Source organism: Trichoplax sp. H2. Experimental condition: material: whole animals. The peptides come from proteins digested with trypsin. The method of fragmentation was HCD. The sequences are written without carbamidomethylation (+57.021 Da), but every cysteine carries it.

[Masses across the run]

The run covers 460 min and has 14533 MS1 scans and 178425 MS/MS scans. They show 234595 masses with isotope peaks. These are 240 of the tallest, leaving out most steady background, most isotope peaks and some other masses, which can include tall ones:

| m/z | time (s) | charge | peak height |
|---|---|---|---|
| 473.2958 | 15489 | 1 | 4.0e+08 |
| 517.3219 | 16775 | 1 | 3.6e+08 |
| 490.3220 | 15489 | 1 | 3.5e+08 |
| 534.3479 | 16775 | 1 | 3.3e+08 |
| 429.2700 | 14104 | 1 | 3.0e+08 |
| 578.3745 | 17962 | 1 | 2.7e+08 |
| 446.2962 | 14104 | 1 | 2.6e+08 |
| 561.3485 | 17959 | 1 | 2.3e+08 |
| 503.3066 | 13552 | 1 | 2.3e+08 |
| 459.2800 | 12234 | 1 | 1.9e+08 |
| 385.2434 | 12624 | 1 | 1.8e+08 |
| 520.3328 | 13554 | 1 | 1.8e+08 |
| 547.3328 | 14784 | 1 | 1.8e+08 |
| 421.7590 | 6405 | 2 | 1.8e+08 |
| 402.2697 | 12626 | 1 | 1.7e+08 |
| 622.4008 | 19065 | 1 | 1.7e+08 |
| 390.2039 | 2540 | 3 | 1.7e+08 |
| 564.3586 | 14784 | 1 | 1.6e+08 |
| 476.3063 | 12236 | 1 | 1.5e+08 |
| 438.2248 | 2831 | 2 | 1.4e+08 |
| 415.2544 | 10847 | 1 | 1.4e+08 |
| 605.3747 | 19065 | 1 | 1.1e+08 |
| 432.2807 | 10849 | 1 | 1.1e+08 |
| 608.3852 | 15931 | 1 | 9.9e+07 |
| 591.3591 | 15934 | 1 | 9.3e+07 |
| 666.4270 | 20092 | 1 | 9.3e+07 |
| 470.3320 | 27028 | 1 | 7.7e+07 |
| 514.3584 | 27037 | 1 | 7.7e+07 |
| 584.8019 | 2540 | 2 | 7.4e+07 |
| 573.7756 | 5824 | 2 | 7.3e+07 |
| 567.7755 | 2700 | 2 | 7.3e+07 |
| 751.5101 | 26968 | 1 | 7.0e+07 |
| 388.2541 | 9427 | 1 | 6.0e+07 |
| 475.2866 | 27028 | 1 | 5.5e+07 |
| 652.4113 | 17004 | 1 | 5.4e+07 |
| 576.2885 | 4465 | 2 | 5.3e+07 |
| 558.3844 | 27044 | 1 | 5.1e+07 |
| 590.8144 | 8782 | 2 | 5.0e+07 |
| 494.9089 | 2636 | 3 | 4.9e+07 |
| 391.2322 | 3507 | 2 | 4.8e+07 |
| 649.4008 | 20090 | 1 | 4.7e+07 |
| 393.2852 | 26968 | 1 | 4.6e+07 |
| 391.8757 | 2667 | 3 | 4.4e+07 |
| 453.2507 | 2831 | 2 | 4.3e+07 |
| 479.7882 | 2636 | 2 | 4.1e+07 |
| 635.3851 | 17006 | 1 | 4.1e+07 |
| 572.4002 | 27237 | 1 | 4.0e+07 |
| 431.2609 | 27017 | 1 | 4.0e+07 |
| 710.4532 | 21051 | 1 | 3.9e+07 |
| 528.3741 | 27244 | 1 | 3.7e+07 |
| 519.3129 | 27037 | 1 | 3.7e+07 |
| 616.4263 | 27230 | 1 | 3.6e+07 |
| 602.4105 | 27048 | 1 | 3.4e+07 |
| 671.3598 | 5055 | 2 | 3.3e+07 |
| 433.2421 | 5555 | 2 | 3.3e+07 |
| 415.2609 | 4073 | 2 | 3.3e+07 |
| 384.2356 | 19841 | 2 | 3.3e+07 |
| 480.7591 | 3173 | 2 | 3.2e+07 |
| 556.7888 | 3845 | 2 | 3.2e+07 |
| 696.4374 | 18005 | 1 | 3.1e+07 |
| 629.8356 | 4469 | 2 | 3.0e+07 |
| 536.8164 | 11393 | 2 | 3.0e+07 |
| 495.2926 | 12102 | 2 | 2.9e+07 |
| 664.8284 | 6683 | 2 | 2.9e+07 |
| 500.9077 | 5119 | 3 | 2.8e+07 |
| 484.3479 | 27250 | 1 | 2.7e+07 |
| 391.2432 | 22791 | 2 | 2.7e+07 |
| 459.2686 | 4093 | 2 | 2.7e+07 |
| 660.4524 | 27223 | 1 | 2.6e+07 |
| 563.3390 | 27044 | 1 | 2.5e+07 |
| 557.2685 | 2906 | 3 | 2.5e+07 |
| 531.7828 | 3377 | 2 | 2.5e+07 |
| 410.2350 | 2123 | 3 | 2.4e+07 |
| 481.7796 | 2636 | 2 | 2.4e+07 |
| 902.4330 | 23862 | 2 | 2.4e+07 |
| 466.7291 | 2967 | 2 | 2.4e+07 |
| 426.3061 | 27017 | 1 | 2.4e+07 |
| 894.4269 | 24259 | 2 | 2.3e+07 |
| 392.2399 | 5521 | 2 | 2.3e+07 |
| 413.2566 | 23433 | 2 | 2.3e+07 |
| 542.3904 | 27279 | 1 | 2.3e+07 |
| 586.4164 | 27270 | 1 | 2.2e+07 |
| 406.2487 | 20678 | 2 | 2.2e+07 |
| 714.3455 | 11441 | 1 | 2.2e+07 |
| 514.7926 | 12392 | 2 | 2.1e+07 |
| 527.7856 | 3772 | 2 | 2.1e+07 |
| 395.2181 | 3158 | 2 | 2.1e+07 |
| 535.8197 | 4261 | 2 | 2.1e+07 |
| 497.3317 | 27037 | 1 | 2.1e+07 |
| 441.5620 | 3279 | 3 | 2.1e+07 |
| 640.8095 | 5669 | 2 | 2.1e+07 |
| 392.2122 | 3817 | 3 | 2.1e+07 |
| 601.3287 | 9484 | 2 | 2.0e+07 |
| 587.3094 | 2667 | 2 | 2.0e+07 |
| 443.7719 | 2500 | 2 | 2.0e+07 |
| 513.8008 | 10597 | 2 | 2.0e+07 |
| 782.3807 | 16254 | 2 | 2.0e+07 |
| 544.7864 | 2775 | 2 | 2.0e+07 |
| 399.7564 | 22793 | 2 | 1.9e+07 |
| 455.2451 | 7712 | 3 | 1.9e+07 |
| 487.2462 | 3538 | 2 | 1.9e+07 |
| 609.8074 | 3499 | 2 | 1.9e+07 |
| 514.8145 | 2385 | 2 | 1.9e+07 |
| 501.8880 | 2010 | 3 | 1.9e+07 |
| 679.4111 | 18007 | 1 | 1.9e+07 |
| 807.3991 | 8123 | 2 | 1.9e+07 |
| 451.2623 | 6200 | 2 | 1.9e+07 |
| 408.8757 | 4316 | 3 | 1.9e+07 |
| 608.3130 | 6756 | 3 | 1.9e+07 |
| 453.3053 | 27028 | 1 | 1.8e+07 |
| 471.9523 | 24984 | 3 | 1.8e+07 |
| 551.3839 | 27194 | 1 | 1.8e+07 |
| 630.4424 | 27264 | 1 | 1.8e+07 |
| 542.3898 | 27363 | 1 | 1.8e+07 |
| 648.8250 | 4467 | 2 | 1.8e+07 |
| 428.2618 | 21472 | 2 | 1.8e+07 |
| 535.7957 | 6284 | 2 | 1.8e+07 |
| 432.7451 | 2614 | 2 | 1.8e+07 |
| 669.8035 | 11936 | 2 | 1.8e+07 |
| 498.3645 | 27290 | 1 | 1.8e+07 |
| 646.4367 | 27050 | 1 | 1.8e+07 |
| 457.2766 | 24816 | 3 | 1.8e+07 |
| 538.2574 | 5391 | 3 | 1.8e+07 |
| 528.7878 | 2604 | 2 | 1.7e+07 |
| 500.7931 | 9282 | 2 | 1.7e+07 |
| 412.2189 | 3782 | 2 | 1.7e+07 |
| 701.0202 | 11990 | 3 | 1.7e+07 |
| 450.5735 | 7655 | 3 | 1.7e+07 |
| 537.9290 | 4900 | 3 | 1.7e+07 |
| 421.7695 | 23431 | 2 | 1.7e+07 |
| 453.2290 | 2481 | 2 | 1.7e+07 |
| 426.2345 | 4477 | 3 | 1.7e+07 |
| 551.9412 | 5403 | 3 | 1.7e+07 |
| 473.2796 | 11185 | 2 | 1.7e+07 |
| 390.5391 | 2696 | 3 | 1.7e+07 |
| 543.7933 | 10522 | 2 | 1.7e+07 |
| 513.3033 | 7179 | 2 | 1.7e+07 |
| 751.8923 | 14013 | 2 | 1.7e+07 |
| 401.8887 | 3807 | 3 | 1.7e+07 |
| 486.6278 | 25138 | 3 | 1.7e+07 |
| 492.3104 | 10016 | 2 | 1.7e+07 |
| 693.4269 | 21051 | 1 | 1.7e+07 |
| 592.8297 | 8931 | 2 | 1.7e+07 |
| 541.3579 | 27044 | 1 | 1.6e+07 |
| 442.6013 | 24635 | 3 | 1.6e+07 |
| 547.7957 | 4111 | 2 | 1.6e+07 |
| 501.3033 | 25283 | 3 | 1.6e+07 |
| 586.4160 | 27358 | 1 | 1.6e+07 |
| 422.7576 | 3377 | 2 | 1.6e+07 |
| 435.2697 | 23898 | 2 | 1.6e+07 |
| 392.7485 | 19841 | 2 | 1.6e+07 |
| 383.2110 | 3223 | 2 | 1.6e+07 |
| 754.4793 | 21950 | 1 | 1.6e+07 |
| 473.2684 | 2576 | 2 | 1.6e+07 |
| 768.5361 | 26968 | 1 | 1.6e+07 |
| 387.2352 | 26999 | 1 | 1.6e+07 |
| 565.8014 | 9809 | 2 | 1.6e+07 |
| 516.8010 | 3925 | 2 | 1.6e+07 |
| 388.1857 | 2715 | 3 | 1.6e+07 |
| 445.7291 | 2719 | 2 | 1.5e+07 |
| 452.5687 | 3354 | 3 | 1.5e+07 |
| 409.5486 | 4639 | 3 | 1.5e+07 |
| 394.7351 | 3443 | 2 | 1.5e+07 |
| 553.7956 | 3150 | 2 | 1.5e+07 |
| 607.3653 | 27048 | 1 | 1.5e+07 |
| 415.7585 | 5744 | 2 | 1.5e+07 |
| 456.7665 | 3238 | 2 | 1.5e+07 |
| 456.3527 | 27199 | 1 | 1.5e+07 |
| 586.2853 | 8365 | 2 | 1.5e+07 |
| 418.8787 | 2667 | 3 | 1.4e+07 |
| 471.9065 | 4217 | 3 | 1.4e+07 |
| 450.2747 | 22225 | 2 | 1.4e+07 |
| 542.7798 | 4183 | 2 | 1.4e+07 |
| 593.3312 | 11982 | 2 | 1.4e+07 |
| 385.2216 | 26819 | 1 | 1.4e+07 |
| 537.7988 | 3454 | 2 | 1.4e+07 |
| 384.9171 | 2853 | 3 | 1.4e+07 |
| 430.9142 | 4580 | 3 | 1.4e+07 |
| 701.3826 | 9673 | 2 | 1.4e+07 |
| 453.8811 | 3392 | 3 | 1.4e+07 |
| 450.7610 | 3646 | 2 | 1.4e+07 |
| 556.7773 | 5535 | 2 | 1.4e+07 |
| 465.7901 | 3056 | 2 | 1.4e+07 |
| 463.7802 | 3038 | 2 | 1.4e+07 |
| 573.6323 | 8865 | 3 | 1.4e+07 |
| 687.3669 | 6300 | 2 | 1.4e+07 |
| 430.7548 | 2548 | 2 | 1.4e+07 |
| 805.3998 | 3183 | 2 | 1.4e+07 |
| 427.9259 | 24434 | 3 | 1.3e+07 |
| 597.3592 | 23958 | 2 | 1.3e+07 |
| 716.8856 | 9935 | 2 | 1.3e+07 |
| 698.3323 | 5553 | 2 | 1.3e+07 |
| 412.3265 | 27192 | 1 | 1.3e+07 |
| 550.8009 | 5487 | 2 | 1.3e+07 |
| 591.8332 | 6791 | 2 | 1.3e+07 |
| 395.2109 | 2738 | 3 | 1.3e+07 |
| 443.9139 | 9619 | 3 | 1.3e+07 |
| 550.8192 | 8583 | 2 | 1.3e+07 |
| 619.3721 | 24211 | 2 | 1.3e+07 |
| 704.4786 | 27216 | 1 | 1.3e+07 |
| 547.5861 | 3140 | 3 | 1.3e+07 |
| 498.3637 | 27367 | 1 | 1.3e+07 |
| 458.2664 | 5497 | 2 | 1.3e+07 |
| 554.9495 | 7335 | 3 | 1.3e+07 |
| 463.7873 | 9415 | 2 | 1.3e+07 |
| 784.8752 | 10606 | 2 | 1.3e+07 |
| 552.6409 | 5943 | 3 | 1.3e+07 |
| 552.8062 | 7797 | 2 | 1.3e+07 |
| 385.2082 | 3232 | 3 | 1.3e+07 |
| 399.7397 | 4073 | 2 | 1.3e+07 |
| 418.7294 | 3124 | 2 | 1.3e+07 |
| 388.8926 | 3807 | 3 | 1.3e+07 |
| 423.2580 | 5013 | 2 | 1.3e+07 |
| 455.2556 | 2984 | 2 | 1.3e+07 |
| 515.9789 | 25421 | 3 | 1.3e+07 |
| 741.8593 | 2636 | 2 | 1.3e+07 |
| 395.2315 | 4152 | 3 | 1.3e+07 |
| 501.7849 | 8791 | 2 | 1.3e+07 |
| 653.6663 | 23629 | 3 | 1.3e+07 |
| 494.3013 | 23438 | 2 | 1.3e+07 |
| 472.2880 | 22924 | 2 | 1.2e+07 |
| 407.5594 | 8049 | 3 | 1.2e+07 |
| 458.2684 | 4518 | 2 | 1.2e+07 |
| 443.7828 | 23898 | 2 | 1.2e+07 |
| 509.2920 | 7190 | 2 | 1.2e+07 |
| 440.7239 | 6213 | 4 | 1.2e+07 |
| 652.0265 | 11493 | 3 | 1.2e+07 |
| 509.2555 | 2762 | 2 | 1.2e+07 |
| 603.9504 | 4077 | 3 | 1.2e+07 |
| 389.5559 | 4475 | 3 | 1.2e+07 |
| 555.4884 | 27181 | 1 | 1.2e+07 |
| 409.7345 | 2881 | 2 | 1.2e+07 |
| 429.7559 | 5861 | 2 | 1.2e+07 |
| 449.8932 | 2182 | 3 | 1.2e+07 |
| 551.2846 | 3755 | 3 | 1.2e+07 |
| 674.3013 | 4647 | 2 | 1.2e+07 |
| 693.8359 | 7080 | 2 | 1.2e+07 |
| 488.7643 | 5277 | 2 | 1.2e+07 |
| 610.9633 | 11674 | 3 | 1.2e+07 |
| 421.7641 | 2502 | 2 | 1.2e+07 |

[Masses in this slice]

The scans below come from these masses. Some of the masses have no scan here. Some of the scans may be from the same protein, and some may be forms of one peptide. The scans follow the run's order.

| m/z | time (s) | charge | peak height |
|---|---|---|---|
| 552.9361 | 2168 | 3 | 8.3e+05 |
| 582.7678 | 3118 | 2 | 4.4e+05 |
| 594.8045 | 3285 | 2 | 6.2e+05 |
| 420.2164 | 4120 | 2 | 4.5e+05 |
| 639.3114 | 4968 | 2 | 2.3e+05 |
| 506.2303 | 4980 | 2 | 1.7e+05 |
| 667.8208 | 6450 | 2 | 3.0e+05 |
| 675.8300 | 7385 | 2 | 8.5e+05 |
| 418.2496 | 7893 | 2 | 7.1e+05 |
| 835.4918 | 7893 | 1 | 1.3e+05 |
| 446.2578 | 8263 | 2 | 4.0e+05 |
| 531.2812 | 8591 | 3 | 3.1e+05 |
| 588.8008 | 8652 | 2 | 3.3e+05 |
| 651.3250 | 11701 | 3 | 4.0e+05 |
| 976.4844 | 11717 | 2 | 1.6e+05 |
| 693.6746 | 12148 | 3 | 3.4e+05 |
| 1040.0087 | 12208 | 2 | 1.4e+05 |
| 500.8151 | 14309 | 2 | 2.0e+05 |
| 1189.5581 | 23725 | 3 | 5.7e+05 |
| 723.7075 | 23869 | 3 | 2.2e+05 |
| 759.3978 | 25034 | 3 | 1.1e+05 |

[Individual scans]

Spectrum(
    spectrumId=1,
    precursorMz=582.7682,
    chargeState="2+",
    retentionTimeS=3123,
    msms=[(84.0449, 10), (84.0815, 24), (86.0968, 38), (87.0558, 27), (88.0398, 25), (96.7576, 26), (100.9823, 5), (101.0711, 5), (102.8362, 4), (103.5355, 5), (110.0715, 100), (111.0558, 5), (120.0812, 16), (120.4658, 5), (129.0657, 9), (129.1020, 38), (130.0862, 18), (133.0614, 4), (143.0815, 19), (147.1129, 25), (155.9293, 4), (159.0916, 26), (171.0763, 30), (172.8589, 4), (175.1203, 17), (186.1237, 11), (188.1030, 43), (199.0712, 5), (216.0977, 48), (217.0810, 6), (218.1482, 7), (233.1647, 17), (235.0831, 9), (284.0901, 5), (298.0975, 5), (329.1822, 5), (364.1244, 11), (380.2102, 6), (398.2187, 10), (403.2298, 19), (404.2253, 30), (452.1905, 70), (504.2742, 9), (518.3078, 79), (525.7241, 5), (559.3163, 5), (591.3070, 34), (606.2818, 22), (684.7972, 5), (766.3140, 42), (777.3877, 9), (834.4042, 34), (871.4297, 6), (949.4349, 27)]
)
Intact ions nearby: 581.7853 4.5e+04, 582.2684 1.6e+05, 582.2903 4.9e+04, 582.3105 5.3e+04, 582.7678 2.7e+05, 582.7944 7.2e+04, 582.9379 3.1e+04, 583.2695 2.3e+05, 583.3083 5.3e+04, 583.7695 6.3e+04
Suggested sequence: NTDGWSTGQAK
Posterior probability: 99%
Lower-ranked matches: -
Peak labels: 216.0977 b2; 188.1030 a2; 129.1020 y1-18; 591.3070 y6; 834.4042 y8; 87.0558 a1; 949.4349 y9; 159.0916 imm(W); 147.1129 y1; 88.0398 imm(D); 84.0815 imm(K-17); 403.2298 y4; 130.0862 y1-17; 84.0449 imm(Q-17); 504.2742 y5; 777.3877 y7; 218.1482 y2; 199.0712 b2-17; 329.1822 y3-17; 101.0711 imm(Q)

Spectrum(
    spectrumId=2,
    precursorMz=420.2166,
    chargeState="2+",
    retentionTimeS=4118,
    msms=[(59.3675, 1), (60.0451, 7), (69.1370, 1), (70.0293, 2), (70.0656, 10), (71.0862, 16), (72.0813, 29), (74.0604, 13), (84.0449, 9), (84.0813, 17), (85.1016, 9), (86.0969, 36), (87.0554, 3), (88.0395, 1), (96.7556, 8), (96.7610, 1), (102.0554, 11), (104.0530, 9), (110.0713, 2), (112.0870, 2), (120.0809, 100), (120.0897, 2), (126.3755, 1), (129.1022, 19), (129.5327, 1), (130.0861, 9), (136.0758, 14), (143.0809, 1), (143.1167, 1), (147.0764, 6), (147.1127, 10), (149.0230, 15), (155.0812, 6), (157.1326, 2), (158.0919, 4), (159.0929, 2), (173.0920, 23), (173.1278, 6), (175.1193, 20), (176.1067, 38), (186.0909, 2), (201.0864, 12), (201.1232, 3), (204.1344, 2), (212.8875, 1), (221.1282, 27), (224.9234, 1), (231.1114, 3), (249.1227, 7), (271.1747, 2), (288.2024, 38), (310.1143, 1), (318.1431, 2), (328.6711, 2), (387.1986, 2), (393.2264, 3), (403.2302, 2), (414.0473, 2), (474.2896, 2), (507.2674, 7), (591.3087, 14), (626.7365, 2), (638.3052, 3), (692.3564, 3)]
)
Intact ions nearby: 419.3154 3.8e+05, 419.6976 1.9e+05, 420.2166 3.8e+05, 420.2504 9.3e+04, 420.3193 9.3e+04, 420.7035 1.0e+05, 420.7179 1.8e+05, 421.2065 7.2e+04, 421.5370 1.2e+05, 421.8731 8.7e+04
Suggested sequence: FTSTDLR
Posterior probability: 95%
Lower-ranked matches: -
Peak labels: 120.0809 imm(F); 288.2024 y2; 86.0969 imm(L/I); 221.1282 a2; 175.1193 y1; 591.3087 y5; 74.0604 imm(T); 249.1227 b2; 60.0451 imm(S); 158.0919 y1-17; 231.1114 b2-18; 692.3564 y6; 112.0870 imm(R-17); 403.2302 y3; 318.1431 b3-18; 271.1747 y2-17; 88.0395 imm(D)

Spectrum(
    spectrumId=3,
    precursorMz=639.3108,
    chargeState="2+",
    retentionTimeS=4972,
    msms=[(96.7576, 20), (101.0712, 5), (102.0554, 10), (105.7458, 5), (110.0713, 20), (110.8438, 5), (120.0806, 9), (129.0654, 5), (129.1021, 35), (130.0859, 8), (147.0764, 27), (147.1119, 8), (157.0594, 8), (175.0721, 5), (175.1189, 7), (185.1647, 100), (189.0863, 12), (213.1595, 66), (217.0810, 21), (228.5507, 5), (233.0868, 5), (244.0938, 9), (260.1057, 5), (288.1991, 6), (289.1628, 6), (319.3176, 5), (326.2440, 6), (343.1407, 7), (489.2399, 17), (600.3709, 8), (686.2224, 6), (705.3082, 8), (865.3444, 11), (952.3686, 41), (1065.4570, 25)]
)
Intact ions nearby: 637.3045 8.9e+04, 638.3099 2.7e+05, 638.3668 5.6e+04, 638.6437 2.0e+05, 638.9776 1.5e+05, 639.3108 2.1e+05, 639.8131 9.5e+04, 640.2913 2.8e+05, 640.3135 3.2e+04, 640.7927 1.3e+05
Suggested sequence: VILSCSEAENR
Posterior probability: 99%
Lower-ranked matches: -
Peak labels: 185.1647 a2; 213.1595 b2; 952.3686 y8; 1065.4570 y9; 217.0810 internal SE; 489.2399 y4; 189.0863 internal SE-28; 865.3444 y7; 102.0554 imm(E); 244.0938 internal EN; 705.3082 y6; 175.1189 y1; 289.1628 y2; 326.2440 b3

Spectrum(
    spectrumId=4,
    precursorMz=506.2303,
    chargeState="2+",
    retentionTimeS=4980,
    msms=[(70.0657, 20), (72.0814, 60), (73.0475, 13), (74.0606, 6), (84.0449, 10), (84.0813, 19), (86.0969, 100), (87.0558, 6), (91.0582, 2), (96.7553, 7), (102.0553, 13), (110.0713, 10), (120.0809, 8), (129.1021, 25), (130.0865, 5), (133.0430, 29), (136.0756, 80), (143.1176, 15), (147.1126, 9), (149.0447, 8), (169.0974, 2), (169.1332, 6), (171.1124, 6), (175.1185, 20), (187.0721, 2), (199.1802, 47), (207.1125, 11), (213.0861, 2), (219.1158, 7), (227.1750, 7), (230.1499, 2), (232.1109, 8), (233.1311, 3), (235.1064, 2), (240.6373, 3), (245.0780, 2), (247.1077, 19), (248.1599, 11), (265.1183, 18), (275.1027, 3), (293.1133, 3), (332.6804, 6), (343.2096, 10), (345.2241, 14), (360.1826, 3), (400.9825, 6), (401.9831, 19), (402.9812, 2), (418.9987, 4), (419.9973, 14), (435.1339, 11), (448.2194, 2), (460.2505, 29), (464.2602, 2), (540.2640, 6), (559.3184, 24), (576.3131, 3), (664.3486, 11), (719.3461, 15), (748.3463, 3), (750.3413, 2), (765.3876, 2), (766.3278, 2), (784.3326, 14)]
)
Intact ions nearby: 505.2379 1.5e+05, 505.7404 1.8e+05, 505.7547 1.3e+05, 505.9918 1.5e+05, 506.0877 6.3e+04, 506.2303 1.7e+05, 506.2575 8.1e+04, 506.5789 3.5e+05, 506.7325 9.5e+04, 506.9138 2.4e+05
Suggested sequence: EYCVDAVR
Posterior probability: 98%
Lower-ranked matches: -
Peak labels: 136.0756 imm(Y); 72.0814 imm(V); 133.0430 imm(C(cam)); 460.2505 y4; 559.3184 y5; 175.1185 y1; 265.1183 a2; 719.3461 y6; 345.2241 y3; 102.0553 a1; 435.1339 b3-18; 84.0449 imm(E-18); 275.1027 b2-18; 293.1133 b2; 360.1826 y6^2

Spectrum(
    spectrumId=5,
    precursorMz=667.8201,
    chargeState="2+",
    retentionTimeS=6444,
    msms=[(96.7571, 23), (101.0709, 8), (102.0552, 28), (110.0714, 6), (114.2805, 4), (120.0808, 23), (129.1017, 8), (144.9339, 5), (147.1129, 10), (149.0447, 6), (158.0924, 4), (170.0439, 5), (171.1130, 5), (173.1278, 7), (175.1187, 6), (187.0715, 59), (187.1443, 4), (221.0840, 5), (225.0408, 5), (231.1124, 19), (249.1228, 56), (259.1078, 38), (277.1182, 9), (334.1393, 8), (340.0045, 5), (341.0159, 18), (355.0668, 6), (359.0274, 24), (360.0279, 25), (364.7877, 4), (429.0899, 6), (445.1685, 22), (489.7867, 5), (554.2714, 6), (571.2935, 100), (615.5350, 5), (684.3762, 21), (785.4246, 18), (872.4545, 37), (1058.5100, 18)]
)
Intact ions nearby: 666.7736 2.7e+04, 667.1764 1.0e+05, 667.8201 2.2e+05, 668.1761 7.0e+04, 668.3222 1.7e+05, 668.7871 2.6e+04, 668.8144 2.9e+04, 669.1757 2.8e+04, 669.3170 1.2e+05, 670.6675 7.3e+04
Suggested sequence: EFGESTLPNGQR
Posterior probability: 99%
Lower-ranked matches: -
Peak labels: 571.2935 y5; 187.0715 internal GE; 249.1228 a2; 259.1078 b2-18; 872.4545 y8; 102.0552 a1; 120.0808 imm(F); 445.1685 b4-18; 684.3762 y6; 785.4246 y7; 277.1182 b2; 101.0709 imm(Q); 334.1393 b3; 175.1187 y1; 554.2714 y5-17; 158.0924 y1-17

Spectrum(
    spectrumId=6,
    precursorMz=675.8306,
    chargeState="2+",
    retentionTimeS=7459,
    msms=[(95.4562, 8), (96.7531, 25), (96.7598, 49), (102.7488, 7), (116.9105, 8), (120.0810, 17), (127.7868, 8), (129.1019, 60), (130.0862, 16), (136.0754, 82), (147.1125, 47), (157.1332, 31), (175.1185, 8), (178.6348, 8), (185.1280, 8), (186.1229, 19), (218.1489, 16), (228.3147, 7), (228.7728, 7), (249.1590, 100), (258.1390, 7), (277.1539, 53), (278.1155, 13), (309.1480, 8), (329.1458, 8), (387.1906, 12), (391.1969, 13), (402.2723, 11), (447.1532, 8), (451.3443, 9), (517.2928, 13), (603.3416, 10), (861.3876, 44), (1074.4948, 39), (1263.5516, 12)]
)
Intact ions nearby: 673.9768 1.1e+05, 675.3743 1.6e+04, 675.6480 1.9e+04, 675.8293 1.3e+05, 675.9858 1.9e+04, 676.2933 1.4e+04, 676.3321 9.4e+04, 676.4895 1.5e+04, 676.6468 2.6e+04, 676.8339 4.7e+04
Suggested sequence: LYNVDNDDAIAK
Posterior probability: 99%
Lower-ranked matches: -
Peak labels: 249.1590 a2; 136.0754 imm(Y); 129.1019 y1-18; 277.1539 b2; 147.1125 y1; 861.3876 y8; 1074.4948 y10; 157.1332 internal AI-28; 218.1489 y2; 130.0862 y1-17; 517.2928 y5; 391.1969 b3; 402.2723 y4; 329.1458 internal NVD; 185.1280 internal AI

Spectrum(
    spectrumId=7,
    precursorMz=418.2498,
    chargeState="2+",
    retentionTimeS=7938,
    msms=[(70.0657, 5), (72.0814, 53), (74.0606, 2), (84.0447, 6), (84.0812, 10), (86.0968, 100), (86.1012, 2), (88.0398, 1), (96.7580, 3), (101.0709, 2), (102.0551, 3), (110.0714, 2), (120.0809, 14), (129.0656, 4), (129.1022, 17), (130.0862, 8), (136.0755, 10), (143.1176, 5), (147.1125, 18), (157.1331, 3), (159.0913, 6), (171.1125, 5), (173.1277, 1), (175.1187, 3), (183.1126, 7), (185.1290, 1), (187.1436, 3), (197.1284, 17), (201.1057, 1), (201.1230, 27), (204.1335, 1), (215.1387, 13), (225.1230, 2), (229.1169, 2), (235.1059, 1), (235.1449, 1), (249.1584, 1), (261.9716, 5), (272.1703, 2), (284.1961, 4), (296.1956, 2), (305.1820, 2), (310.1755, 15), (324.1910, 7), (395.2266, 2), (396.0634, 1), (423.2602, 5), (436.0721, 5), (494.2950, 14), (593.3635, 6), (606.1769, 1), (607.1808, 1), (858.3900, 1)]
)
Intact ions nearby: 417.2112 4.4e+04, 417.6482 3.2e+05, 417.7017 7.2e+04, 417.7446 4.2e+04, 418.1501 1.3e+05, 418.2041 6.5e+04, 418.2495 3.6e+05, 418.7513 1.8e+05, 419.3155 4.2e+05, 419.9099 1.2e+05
Suggested sequence: EIVALYK
Posterior probability: 90%
Lower-ranked matches: -
Peak labels: 86.0968 imm(L/I); 72.0814 imm(V); 147.1125 y1; 129.1022 y1-18; 310.1755 y2; 494.2950 y4; 215.1387 a2; 84.0812 imm(K-17); 136.0755 imm(Y); 130.0862 y1-17; 324.1910 b3-18; 593.3635 y5; 84.0447 imm(E-18); 143.1176 internal VA-28; 423.2602 y3; 171.1125 internal VA; 284.1961 internal IVA; 102.0551 a1; 157.1331 internal AL-28; 225.1230 b2-18; 395.2266 b4-18; 185.1290 internal AL

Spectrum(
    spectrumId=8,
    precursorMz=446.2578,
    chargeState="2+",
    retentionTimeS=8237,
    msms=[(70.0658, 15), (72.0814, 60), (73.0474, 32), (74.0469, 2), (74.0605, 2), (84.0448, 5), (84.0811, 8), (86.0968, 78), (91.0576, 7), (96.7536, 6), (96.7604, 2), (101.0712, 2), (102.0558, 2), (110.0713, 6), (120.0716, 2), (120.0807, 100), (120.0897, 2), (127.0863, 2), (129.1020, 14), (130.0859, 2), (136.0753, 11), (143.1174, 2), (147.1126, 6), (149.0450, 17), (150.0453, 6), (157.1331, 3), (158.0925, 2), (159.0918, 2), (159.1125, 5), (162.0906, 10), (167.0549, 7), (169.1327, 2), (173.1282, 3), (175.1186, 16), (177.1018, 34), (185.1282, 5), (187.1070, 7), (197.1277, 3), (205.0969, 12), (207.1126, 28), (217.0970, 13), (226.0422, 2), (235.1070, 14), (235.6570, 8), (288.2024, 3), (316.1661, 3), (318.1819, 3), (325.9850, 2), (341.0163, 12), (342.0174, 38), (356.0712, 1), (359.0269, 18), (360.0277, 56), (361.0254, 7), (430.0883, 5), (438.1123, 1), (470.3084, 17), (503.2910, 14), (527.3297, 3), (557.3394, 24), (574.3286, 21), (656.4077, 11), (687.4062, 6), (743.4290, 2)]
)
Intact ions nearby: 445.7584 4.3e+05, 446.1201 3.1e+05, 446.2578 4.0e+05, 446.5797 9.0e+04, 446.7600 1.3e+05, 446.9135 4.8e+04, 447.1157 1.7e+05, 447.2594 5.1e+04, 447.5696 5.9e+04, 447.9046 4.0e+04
Suggested sequence: GFLASQLR
Posterior probability: 70%
Lower-ranked matches: FSVSPVVR selected as M+1 [10%]; none of these [20%]
More than one peptide fits the precursor and some of the fragments.
Peak labels, taking the likeliest candidate: 120.0807 imm(F); 86.0968 imm(L/I); 177.1018 a2; 574.3286 y5; 175.1186 y1; 503.2910 y4; 205.0969 b2; 687.4062 y6; 84.0448 imm(Q-17); 288.2024 y2; 318.1819 b3; 101.0712 imm(Q); 158.0925 y1-17

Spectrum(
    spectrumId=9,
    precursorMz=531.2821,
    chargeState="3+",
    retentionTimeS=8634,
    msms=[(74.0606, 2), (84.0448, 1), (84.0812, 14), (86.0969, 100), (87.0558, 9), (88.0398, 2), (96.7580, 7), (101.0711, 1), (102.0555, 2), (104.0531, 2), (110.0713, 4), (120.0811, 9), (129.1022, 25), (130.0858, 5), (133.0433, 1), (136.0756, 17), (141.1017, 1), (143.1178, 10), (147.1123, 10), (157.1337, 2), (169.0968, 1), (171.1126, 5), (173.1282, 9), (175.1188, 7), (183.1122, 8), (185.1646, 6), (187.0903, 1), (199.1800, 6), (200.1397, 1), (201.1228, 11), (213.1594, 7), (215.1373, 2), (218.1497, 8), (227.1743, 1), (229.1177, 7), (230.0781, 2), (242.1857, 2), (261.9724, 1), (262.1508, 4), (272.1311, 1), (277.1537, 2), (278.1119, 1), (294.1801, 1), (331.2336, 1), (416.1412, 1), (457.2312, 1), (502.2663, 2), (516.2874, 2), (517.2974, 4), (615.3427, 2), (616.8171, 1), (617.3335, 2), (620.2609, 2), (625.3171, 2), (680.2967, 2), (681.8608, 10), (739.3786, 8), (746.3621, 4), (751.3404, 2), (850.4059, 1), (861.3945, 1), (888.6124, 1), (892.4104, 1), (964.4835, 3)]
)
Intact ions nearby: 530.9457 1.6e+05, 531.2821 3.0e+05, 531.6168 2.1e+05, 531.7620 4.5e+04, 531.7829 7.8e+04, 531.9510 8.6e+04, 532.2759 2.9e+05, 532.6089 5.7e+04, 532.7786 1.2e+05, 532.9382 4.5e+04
Relative to scan 6, the neutral mass is about 241.18 Da heavier. Shared peaks include scan 6's y1, y2, y5 and y8.
Suggested sequence: LKLYNVDNDDAIAK
Posterior probability: 99%
Lower-ranked matches: -
Peak labels: 86.0969 imm(L/I); 129.1022 y1-18; 136.0756 imm(Y); 84.0812 imm(K-17); 201.1228 y2-17; 147.1123 y1; 87.0558 imm(N); 218.1497 y2; 130.0858 y1-17; 517.2974 y5; 746.3621 y7; 74.0606 y1^2; 88.0398 imm(D); 242.1857 b2; 230.0781 internal DN; 277.1537 internal LY; 861.3945 y8; 200.1397 y2-18; 278.1119 internal YN; 416.1412 internal NDDA; 331.2336 y3

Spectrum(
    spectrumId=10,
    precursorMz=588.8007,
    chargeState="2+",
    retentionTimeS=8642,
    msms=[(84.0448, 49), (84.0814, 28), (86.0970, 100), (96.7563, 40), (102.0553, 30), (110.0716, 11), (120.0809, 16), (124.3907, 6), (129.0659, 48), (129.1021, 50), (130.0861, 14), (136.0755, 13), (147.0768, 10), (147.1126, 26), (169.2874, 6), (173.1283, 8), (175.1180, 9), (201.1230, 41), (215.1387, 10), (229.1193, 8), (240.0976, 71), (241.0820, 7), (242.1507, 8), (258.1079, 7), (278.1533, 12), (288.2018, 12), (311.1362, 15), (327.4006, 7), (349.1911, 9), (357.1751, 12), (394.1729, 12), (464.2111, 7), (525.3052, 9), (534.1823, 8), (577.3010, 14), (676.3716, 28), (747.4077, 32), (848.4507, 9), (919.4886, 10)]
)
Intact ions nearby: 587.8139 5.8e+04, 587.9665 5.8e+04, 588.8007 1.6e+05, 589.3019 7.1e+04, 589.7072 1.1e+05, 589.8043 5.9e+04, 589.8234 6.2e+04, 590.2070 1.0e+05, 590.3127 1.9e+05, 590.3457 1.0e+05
Suggested sequence: EQATAVIDAMK
Posterior probability: 99%
Lower-ranked matches: -
Peak labels: 86.0970 imm(L/I); 240.0976 b2-18; 129.1021 y1-18; 84.0448 imm(E-18); 201.1230 internal ID-28; 747.4077 y7; 102.0553 a1; 84.0814 imm(K-17); 676.3716 y6; 147.1126 y1; 311.1362 b3-18; 130.0861 y1-17; 577.3010 y5; 278.1533 y2; 919.4886 y9; 349.1911 y3; 848.4507 y8; 229.1193 internal ID; 258.1079 b2; 241.0820 b2-17; 464.2111 y4

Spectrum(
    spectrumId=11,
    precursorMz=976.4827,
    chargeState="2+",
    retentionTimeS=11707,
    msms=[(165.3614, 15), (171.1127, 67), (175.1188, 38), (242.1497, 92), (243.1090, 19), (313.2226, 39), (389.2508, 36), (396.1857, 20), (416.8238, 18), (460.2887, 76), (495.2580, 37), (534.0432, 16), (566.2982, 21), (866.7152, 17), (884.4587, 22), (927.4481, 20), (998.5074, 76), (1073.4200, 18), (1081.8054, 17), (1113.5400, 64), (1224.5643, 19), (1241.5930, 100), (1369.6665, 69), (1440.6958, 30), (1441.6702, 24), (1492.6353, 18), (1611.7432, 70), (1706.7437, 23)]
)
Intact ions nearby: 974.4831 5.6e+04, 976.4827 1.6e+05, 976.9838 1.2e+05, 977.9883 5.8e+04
Suggested sequence: LGAVGNAQQDNYNFATIR
Posterior probability: 99%
Lower-ranked matches: -
Peak labels: 1241.5930 y10; 242.1497 b3; 998.5074 y8; 460.2887 y4; 1611.7432 y14; 1369.6665 y11; 171.1127 b2; 1113.5400 y9; 175.1188 y1; 495.2580 b6-17; 389.2508 y3; 1440.6958 y12; 884.4587 y7; 566.2982 b7-17; 243.1090 internal GNA; 1224.5643 y10-17

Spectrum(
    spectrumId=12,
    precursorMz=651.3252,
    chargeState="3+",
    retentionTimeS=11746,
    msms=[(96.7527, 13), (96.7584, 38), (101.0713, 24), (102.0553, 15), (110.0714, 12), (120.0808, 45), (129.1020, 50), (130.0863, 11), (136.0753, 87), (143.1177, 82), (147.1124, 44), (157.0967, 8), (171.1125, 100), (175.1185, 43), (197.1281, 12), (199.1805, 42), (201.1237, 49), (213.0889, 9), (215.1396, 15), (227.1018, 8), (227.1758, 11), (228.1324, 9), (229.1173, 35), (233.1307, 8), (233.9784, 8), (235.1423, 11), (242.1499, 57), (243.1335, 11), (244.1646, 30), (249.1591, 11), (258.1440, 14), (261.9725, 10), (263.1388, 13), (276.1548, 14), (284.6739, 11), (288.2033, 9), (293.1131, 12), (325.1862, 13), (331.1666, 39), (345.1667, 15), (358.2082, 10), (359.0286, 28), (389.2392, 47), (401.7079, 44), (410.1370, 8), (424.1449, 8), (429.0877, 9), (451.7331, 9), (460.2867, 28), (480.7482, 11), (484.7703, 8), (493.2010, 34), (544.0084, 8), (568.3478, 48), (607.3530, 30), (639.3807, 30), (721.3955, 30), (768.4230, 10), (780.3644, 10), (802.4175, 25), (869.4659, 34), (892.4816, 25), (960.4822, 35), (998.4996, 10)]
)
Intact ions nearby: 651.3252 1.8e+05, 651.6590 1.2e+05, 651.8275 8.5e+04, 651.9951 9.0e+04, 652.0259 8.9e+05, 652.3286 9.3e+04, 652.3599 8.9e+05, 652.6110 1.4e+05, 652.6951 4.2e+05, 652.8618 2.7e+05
Same neutral mass as scan 11, in a different charge state. Recurring here: scan 11's b2, b3, y1, y4 and y8.
Suggested sequence: LGAVGNAQQDNYNFATIR
Posterior probability: 90%
Lower-ranked matches: -
Peak labels: 171.1125 b2; 136.0753 imm(Y); 143.1177 a2; 242.1499 b3; 120.0808 imm(F); 175.1185 y1; 721.3955 y6; 607.3530 y5; 460.2867 y4; 101.0713 imm(Q); 998.4996 y8; 288.2033 y2; 228.1324 internal GAV
Probable second peptide in the scan: VAPEEHPVLLTEAPLNPK (3+, m/z 652.03): 147.1124 y1; 244.1646 y2; 358.2082 y3; 568.3478 y5; 639.3807 y6; 768.4230 y7; 869.4659 y8

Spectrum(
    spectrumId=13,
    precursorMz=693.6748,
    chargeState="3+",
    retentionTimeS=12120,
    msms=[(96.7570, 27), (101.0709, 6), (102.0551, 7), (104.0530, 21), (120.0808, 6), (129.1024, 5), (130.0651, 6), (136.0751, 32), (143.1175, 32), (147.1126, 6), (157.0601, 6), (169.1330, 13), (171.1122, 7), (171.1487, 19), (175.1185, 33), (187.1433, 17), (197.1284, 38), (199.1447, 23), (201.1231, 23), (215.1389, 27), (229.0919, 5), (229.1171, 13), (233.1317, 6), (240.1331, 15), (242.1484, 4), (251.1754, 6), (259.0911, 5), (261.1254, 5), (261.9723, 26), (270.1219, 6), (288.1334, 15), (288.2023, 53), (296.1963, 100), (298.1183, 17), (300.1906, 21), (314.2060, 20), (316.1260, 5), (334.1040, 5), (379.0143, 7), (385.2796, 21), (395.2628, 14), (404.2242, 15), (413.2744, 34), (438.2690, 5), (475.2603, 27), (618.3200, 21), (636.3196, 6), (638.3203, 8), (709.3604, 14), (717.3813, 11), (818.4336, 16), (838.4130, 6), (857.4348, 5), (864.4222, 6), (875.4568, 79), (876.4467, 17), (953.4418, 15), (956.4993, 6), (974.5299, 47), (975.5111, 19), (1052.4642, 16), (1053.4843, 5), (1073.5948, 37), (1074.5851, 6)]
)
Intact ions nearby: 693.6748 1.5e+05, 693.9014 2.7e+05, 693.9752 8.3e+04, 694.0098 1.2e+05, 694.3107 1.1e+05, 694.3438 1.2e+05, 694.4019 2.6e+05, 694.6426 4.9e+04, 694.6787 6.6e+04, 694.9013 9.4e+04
Suggested sequence: GLSATDIQQINNDAYAASAR
Posterior probability: 90%
Lower-ranked matches: -
Peak labels: 175.1185 y1; 143.1175 a2; 136.0751 imm(Y); 475.2603 y5; 1052.4642 y10; 240.1331 b3-18; 404.2242 y4; 709.3604 y7; 638.3203 y6; 171.1122 b2; 101.0709 imm(Q)
Probable second peptide in the scan: ITVVVGTVTNDIR (2+, m/z 693.90): 215.1389 b2; 288.2023 y2; 314.2060 b3; 413.2744 b4; 618.3200 y5; 717.3813 y6; 818.4336 y7; 875.4568 y8; 1073.5948 y10

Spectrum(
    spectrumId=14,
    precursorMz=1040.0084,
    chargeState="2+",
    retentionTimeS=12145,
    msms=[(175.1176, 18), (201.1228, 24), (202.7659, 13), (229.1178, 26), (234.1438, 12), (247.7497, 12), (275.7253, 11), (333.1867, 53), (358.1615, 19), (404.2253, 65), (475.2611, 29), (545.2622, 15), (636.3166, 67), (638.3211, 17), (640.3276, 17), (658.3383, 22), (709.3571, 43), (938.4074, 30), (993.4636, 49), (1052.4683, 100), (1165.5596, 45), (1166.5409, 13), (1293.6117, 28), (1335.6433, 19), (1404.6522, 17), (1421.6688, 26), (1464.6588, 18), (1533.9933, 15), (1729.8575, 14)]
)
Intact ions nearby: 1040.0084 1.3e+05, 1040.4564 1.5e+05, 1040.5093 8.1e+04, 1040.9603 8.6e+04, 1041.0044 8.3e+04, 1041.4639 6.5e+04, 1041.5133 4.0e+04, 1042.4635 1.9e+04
Same neutral mass as scan 13, at another charge and at about the same time. Shared peaks include scan 13's y1, y4, y5, y6, y7 and y10.
Suggested sequence: GLSATDIQQINNDAYAASAR
Posterior probability: 99%
Lower-ranked matches: -
Peak labels: 1052.4683 y10; 404.2253 y4; 333.1867 y3; 1165.5596 y11; 709.3571 y7; 475.2611 y5; 1293.6117 y12; 229.1178 internal DI; 1421.6688 y13; 201.1228 internal LS; 658.3383 b7; 175.1176 y1; 640.3276 b7-18; 1404.6522 y13-17; 638.3211 y6; 545.2622 b6

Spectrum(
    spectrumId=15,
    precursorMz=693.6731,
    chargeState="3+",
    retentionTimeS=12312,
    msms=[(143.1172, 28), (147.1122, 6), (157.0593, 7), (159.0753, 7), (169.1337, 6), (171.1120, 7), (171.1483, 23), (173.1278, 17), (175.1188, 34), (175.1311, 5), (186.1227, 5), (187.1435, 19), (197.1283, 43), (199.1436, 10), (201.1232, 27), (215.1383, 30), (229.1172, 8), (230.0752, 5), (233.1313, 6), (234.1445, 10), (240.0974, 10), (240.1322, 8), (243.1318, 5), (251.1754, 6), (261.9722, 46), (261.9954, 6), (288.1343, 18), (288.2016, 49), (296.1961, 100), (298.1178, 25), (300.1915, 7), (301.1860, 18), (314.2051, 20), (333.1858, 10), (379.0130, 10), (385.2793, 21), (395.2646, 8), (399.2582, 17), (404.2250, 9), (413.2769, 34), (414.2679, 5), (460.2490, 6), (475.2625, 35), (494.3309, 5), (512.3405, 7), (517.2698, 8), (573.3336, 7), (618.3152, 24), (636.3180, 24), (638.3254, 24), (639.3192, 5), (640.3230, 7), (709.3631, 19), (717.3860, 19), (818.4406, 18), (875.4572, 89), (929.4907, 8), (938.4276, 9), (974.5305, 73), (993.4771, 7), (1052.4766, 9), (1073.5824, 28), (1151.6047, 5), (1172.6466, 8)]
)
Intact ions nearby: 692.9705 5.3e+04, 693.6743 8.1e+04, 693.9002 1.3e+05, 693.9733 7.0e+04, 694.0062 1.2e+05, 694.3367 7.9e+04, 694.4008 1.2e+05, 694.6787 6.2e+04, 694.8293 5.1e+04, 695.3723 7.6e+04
The same neutral mass as scan 14, at another charge, but 3 min later. Recurring here: that scan's y1, y3, y4, y5, y6, y7 and y10.
Suggested sequence: GLSATDIQQINNDAYAASAR
Posterior probability: 90%
Lower-ranked matches: -
Peak labels: 475.2625 y5; 175.1188 y1; 143.1172 a2; 638.3254 y6; 709.3631 y7; 333.1858 y3; 1052.4766 y10; 404.2250 y4; 938.4276 y9; 240.1322 b3-18; 171.1120 b2
Probable second peptide in the scan: ITVVVGTVTNDIR (2+, m/z 693.90): 215.1383 b2; 288.2016 y2; 314.2051 b3; 413.2769 b4; 512.3405 b5; 517.2698 y4; 717.3860 y6; 818.4406 y7; 875.4572 y8; 974.5305 y9

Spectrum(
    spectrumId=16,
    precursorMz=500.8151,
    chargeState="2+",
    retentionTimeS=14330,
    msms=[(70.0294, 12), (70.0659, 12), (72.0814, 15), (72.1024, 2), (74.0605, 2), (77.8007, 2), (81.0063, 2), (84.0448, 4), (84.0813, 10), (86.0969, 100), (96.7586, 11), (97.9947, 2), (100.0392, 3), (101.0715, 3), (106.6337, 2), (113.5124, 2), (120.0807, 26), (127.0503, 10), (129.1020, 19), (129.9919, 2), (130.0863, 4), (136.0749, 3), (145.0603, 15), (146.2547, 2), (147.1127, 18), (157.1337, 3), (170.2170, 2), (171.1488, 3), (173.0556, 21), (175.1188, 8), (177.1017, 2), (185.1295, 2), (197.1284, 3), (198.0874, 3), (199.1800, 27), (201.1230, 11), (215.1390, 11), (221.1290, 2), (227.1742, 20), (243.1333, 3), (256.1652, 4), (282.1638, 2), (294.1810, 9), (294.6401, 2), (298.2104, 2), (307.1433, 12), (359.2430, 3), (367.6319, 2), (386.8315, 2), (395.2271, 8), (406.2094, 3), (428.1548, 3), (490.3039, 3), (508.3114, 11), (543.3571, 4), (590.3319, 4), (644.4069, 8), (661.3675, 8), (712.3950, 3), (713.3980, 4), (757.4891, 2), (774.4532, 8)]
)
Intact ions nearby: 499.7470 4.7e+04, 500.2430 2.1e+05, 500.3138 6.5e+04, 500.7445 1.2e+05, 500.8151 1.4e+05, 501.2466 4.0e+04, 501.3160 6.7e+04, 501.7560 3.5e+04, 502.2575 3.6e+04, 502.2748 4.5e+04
Suggested sequence: LLLAALVCK
Posterior probability: 99%
Lower-ranked matches: -
Peak labels: 86.0969 imm(L/I); 199.1800 a2; 227.1742 b2; 129.1020 y1-18; 147.1127 y1; 72.0814 imm(V); 307.1433 y2; 84.0813 imm(K-17); 774.4532 y7; 661.3675 y6; 130.0863 y1-17; 256.1652 internal LAA; 590.3319 y5; 406.2094 y3; 157.1337 internal LA-28; 298.2104 internal LLA; 185.1295 internal LA

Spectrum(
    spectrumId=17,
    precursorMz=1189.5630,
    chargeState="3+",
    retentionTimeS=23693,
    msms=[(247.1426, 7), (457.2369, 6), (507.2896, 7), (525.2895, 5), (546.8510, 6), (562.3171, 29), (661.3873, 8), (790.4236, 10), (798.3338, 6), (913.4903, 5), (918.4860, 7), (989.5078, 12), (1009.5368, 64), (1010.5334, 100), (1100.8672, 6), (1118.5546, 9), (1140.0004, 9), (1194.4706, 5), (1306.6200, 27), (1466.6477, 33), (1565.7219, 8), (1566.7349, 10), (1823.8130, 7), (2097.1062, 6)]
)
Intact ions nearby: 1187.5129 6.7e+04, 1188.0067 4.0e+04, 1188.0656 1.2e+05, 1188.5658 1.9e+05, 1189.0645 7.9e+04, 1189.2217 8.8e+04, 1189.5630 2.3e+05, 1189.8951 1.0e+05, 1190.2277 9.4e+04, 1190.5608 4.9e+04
Suggested sequence: NKVNGATLEDDDIEDLGSLVCGMEAQEVNTISK selected as M+2
Posterior probability: 45%
Lower-ranked matches: NKVN[Deamidated]GATLEDDDIEDLGSLVCGMEAQEVNTISK selected as M+1 [30%]; N[Deamidated]KVNGATLEDDDIEDLGSLVCGMEAQEVNTISK selected as M+1 [10%]
A deamidated peptide is hard to tell from a heavier isotope of the unmodified one.
Peak labels, taking the likeliest candidate: 1466.6477 y13; 562.3171 y5; 1306.6200 y12; 989.5078 y9; 1566.7349 y14+i; 790.4236 y7; 1118.5546 y10; 1565.7219 y14; 661.3873 y6; 918.4860 y8

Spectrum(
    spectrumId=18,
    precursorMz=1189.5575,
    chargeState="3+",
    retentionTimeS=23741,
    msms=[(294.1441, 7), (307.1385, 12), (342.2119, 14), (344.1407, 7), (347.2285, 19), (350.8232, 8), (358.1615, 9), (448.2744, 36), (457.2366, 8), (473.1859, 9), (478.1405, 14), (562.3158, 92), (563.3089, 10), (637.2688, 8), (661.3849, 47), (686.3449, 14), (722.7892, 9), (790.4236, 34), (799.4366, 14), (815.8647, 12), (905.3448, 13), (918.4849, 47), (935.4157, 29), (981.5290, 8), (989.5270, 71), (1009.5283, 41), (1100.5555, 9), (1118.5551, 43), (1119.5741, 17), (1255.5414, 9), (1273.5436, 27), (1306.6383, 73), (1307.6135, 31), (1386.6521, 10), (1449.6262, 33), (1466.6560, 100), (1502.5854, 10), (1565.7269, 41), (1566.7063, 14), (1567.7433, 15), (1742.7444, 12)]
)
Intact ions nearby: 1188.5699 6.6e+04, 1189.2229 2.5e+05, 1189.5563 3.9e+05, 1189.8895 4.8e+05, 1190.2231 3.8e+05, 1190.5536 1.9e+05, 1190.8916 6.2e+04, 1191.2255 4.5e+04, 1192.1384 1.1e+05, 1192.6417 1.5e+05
Suggested sequence: NKVN[Deamidated]GATLEDDDIEDLGSLVCGMEAQEVNTISK selected as M+1
Posterior probability: 85%
Lower-ranked matches: none of these [15%]
Peak labels: 1466.6560 y13; 562.3158 y5; 1306.6383 y12; 989.5270 y9; 918.4849 y8; 661.3849 y6; 1118.5551 y10; 1565.7269 y14; 448.2744 y4; 790.4236 y7; 1449.6262 y13-17; 935.4157 b18-18^2; 1273.5436 b12; 347.2285 y3; 799.4366 b8; 686.3449 b7; 342.2119 b3; 478.1405 internal CGME; 815.8647 b15^2; 1386.6521 b13; 1100.5555 y10-18; 1255.5414 b12-18; 473.1859 internal LEDD; 358.1615 internal LED; 637.2688 b12^2; 457.2366 b4; 344.1407 internal DDI

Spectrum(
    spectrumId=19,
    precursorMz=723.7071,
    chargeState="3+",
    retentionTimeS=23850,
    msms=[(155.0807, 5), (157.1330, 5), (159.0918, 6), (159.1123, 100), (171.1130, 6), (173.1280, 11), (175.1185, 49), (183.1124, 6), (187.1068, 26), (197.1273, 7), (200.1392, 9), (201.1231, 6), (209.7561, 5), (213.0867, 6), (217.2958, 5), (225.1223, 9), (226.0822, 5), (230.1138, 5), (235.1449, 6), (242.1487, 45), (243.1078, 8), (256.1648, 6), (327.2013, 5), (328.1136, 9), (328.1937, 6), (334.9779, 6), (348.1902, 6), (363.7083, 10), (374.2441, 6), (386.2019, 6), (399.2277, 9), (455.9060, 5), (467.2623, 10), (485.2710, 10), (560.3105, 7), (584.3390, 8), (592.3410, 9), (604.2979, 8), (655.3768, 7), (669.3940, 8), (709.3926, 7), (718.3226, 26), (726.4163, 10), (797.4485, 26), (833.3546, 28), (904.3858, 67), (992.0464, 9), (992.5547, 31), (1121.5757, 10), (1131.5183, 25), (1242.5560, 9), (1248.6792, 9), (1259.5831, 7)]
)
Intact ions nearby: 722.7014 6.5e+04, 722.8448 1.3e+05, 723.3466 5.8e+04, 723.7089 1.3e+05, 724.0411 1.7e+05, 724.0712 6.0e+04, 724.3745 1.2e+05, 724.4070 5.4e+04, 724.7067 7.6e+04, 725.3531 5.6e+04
Suggested sequence: LQASALAAAIQNIADNQWDR
Posterior probability: 99%
Lower-ranked matches: -
Peak labels: 904.3858 y7; 175.1185 y1; 242.1487 b2; 833.3546 y6; 718.3226 y5; 797.4485 b9; 1131.5183 y9; 726.4163 b8; 1242.5560 y10-17; 225.1223 b2-17; 1248.6792 b13-17; 243.1078 internal QN; 584.3390 b6; 1259.5831 y10; 655.3768 b7; 709.3926 b8-17; 256.1648 internal ALA; 159.0918 imm(W); 230.1138 internal ASA; 327.2013 internal ALAA

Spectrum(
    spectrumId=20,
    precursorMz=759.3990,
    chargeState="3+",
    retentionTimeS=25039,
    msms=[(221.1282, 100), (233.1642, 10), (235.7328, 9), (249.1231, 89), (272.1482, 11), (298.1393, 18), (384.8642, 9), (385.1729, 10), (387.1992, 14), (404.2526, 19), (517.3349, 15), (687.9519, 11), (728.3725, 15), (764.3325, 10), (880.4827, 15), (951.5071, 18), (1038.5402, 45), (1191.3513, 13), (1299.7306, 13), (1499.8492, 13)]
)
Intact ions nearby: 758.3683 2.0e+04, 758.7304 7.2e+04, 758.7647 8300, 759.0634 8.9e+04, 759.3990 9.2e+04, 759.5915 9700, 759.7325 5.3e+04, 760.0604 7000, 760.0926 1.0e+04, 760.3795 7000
Suggested sequence: TFLPAESMVFLSADTFLGSIK selected as M+2
Posterior probability: 90%
Lower-ranked matches: -
Peak labels: 221.1282 a2; 249.1231 b2; 1038.5402 y10; 404.2526 y4; 951.5071 y9; 298.1393 internal PAE; 517.3349 y5; 880.4827 y8; 728.3725 b7-18; 385.1729 internal PAES

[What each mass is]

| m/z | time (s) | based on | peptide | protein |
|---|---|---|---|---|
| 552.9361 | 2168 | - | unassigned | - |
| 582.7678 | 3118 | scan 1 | NTDGWSTGQAK | Stereocilin LRR domain-containing protein (B3RPN8) |
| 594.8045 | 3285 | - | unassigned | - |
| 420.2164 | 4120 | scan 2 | FTSTDLR | Stereocilin LRR domain-containing protein (B3RPN8) |
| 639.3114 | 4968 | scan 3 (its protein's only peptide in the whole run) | VILSCSEAENR | SH3 domain-binding protein 5-like protein (B3RQS5) (rests on one peptide) |
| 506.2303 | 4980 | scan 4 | EYCVDAVR | Stereocilin LRR domain-containing protein (B3RPN8) |
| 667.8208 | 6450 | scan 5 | EFGESTLPNGQR | Stereocilin LRR domain-containing protein (B3RPN8) |
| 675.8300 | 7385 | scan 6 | LYNVDNDDAIAK | Stereocilin LRR domain-containing protein (B3RPN8) |
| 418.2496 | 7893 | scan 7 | EIVALYK | Stereocilin LRR domain-containing protein (B3RPN8) |
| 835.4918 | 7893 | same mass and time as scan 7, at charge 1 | EIVALYK | Stereocilin LRR domain-containing protein (B3RPN8) |
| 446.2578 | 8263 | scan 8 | GFLASQLR (uncertain) | Stereocilin LRR domain-containing protein (B3RPN8), if the peptide is right |
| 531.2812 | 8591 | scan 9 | LKLYNVDNDDAIAK | Stereocilin LRR domain-containing protein (B3RPN8) |
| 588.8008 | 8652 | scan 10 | EQATAVIDAMK | Stereocilin LRR domain-containing protein (B3RPN8) |
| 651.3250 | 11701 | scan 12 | LGAVGNAQQDNYNFATIR | Stereocilin LRR domain-containing protein (B3RPN8) |
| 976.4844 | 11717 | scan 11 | LGAVGNAQQDNYNFATIR | Stereocilin LRR domain-containing protein (B3RPN8) |
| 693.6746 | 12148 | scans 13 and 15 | GLSATDIQQINNDAYAASAR | Stereocilin LRR domain-containing protein (B3RPN8) |
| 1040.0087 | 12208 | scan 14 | GLSATDIQQINNDAYAASAR | Stereocilin LRR domain-containing protein (B3RPN8) |
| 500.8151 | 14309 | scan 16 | LLLAALVCK | Stereocilin LRR domain-containing protein (B3RPN8) |
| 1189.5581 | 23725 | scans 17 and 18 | NKVN[Deamidated]GATLEDDDIEDLGSLVCGMEAQEVNTISK selected as M+1 | Stereocilin LRR domain-containing protein (B3RPN8) |
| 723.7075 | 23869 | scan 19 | LQASALAAAIQNIADNQWDR | Stereocilin LRR domain-containing protein (B3RPN8) |
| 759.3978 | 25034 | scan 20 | TFLPAESMVFLSADTFLGSIK selected as M+2 | Stereocilin LRR domain-containing protein (B3RPN8) |

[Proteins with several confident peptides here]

- Scans 1, 2, 4, 5, 6, 7, 9, 10, 11, 12, 13, 14, 15, 16, 17, 18, 19 and 20: 14 peptides of Stereocilin LRR domain-containing protein (TRIADDRAFT_63672, B3RPN8, Trichoplax adhaerens). These scans cover residues 160-170, 267-286, 319-351, 549-566, 597-607, 654-661, 680-721, 751-771, 812-818 and 985-1004 of its 1167 residues. Scan 8 may belong here too.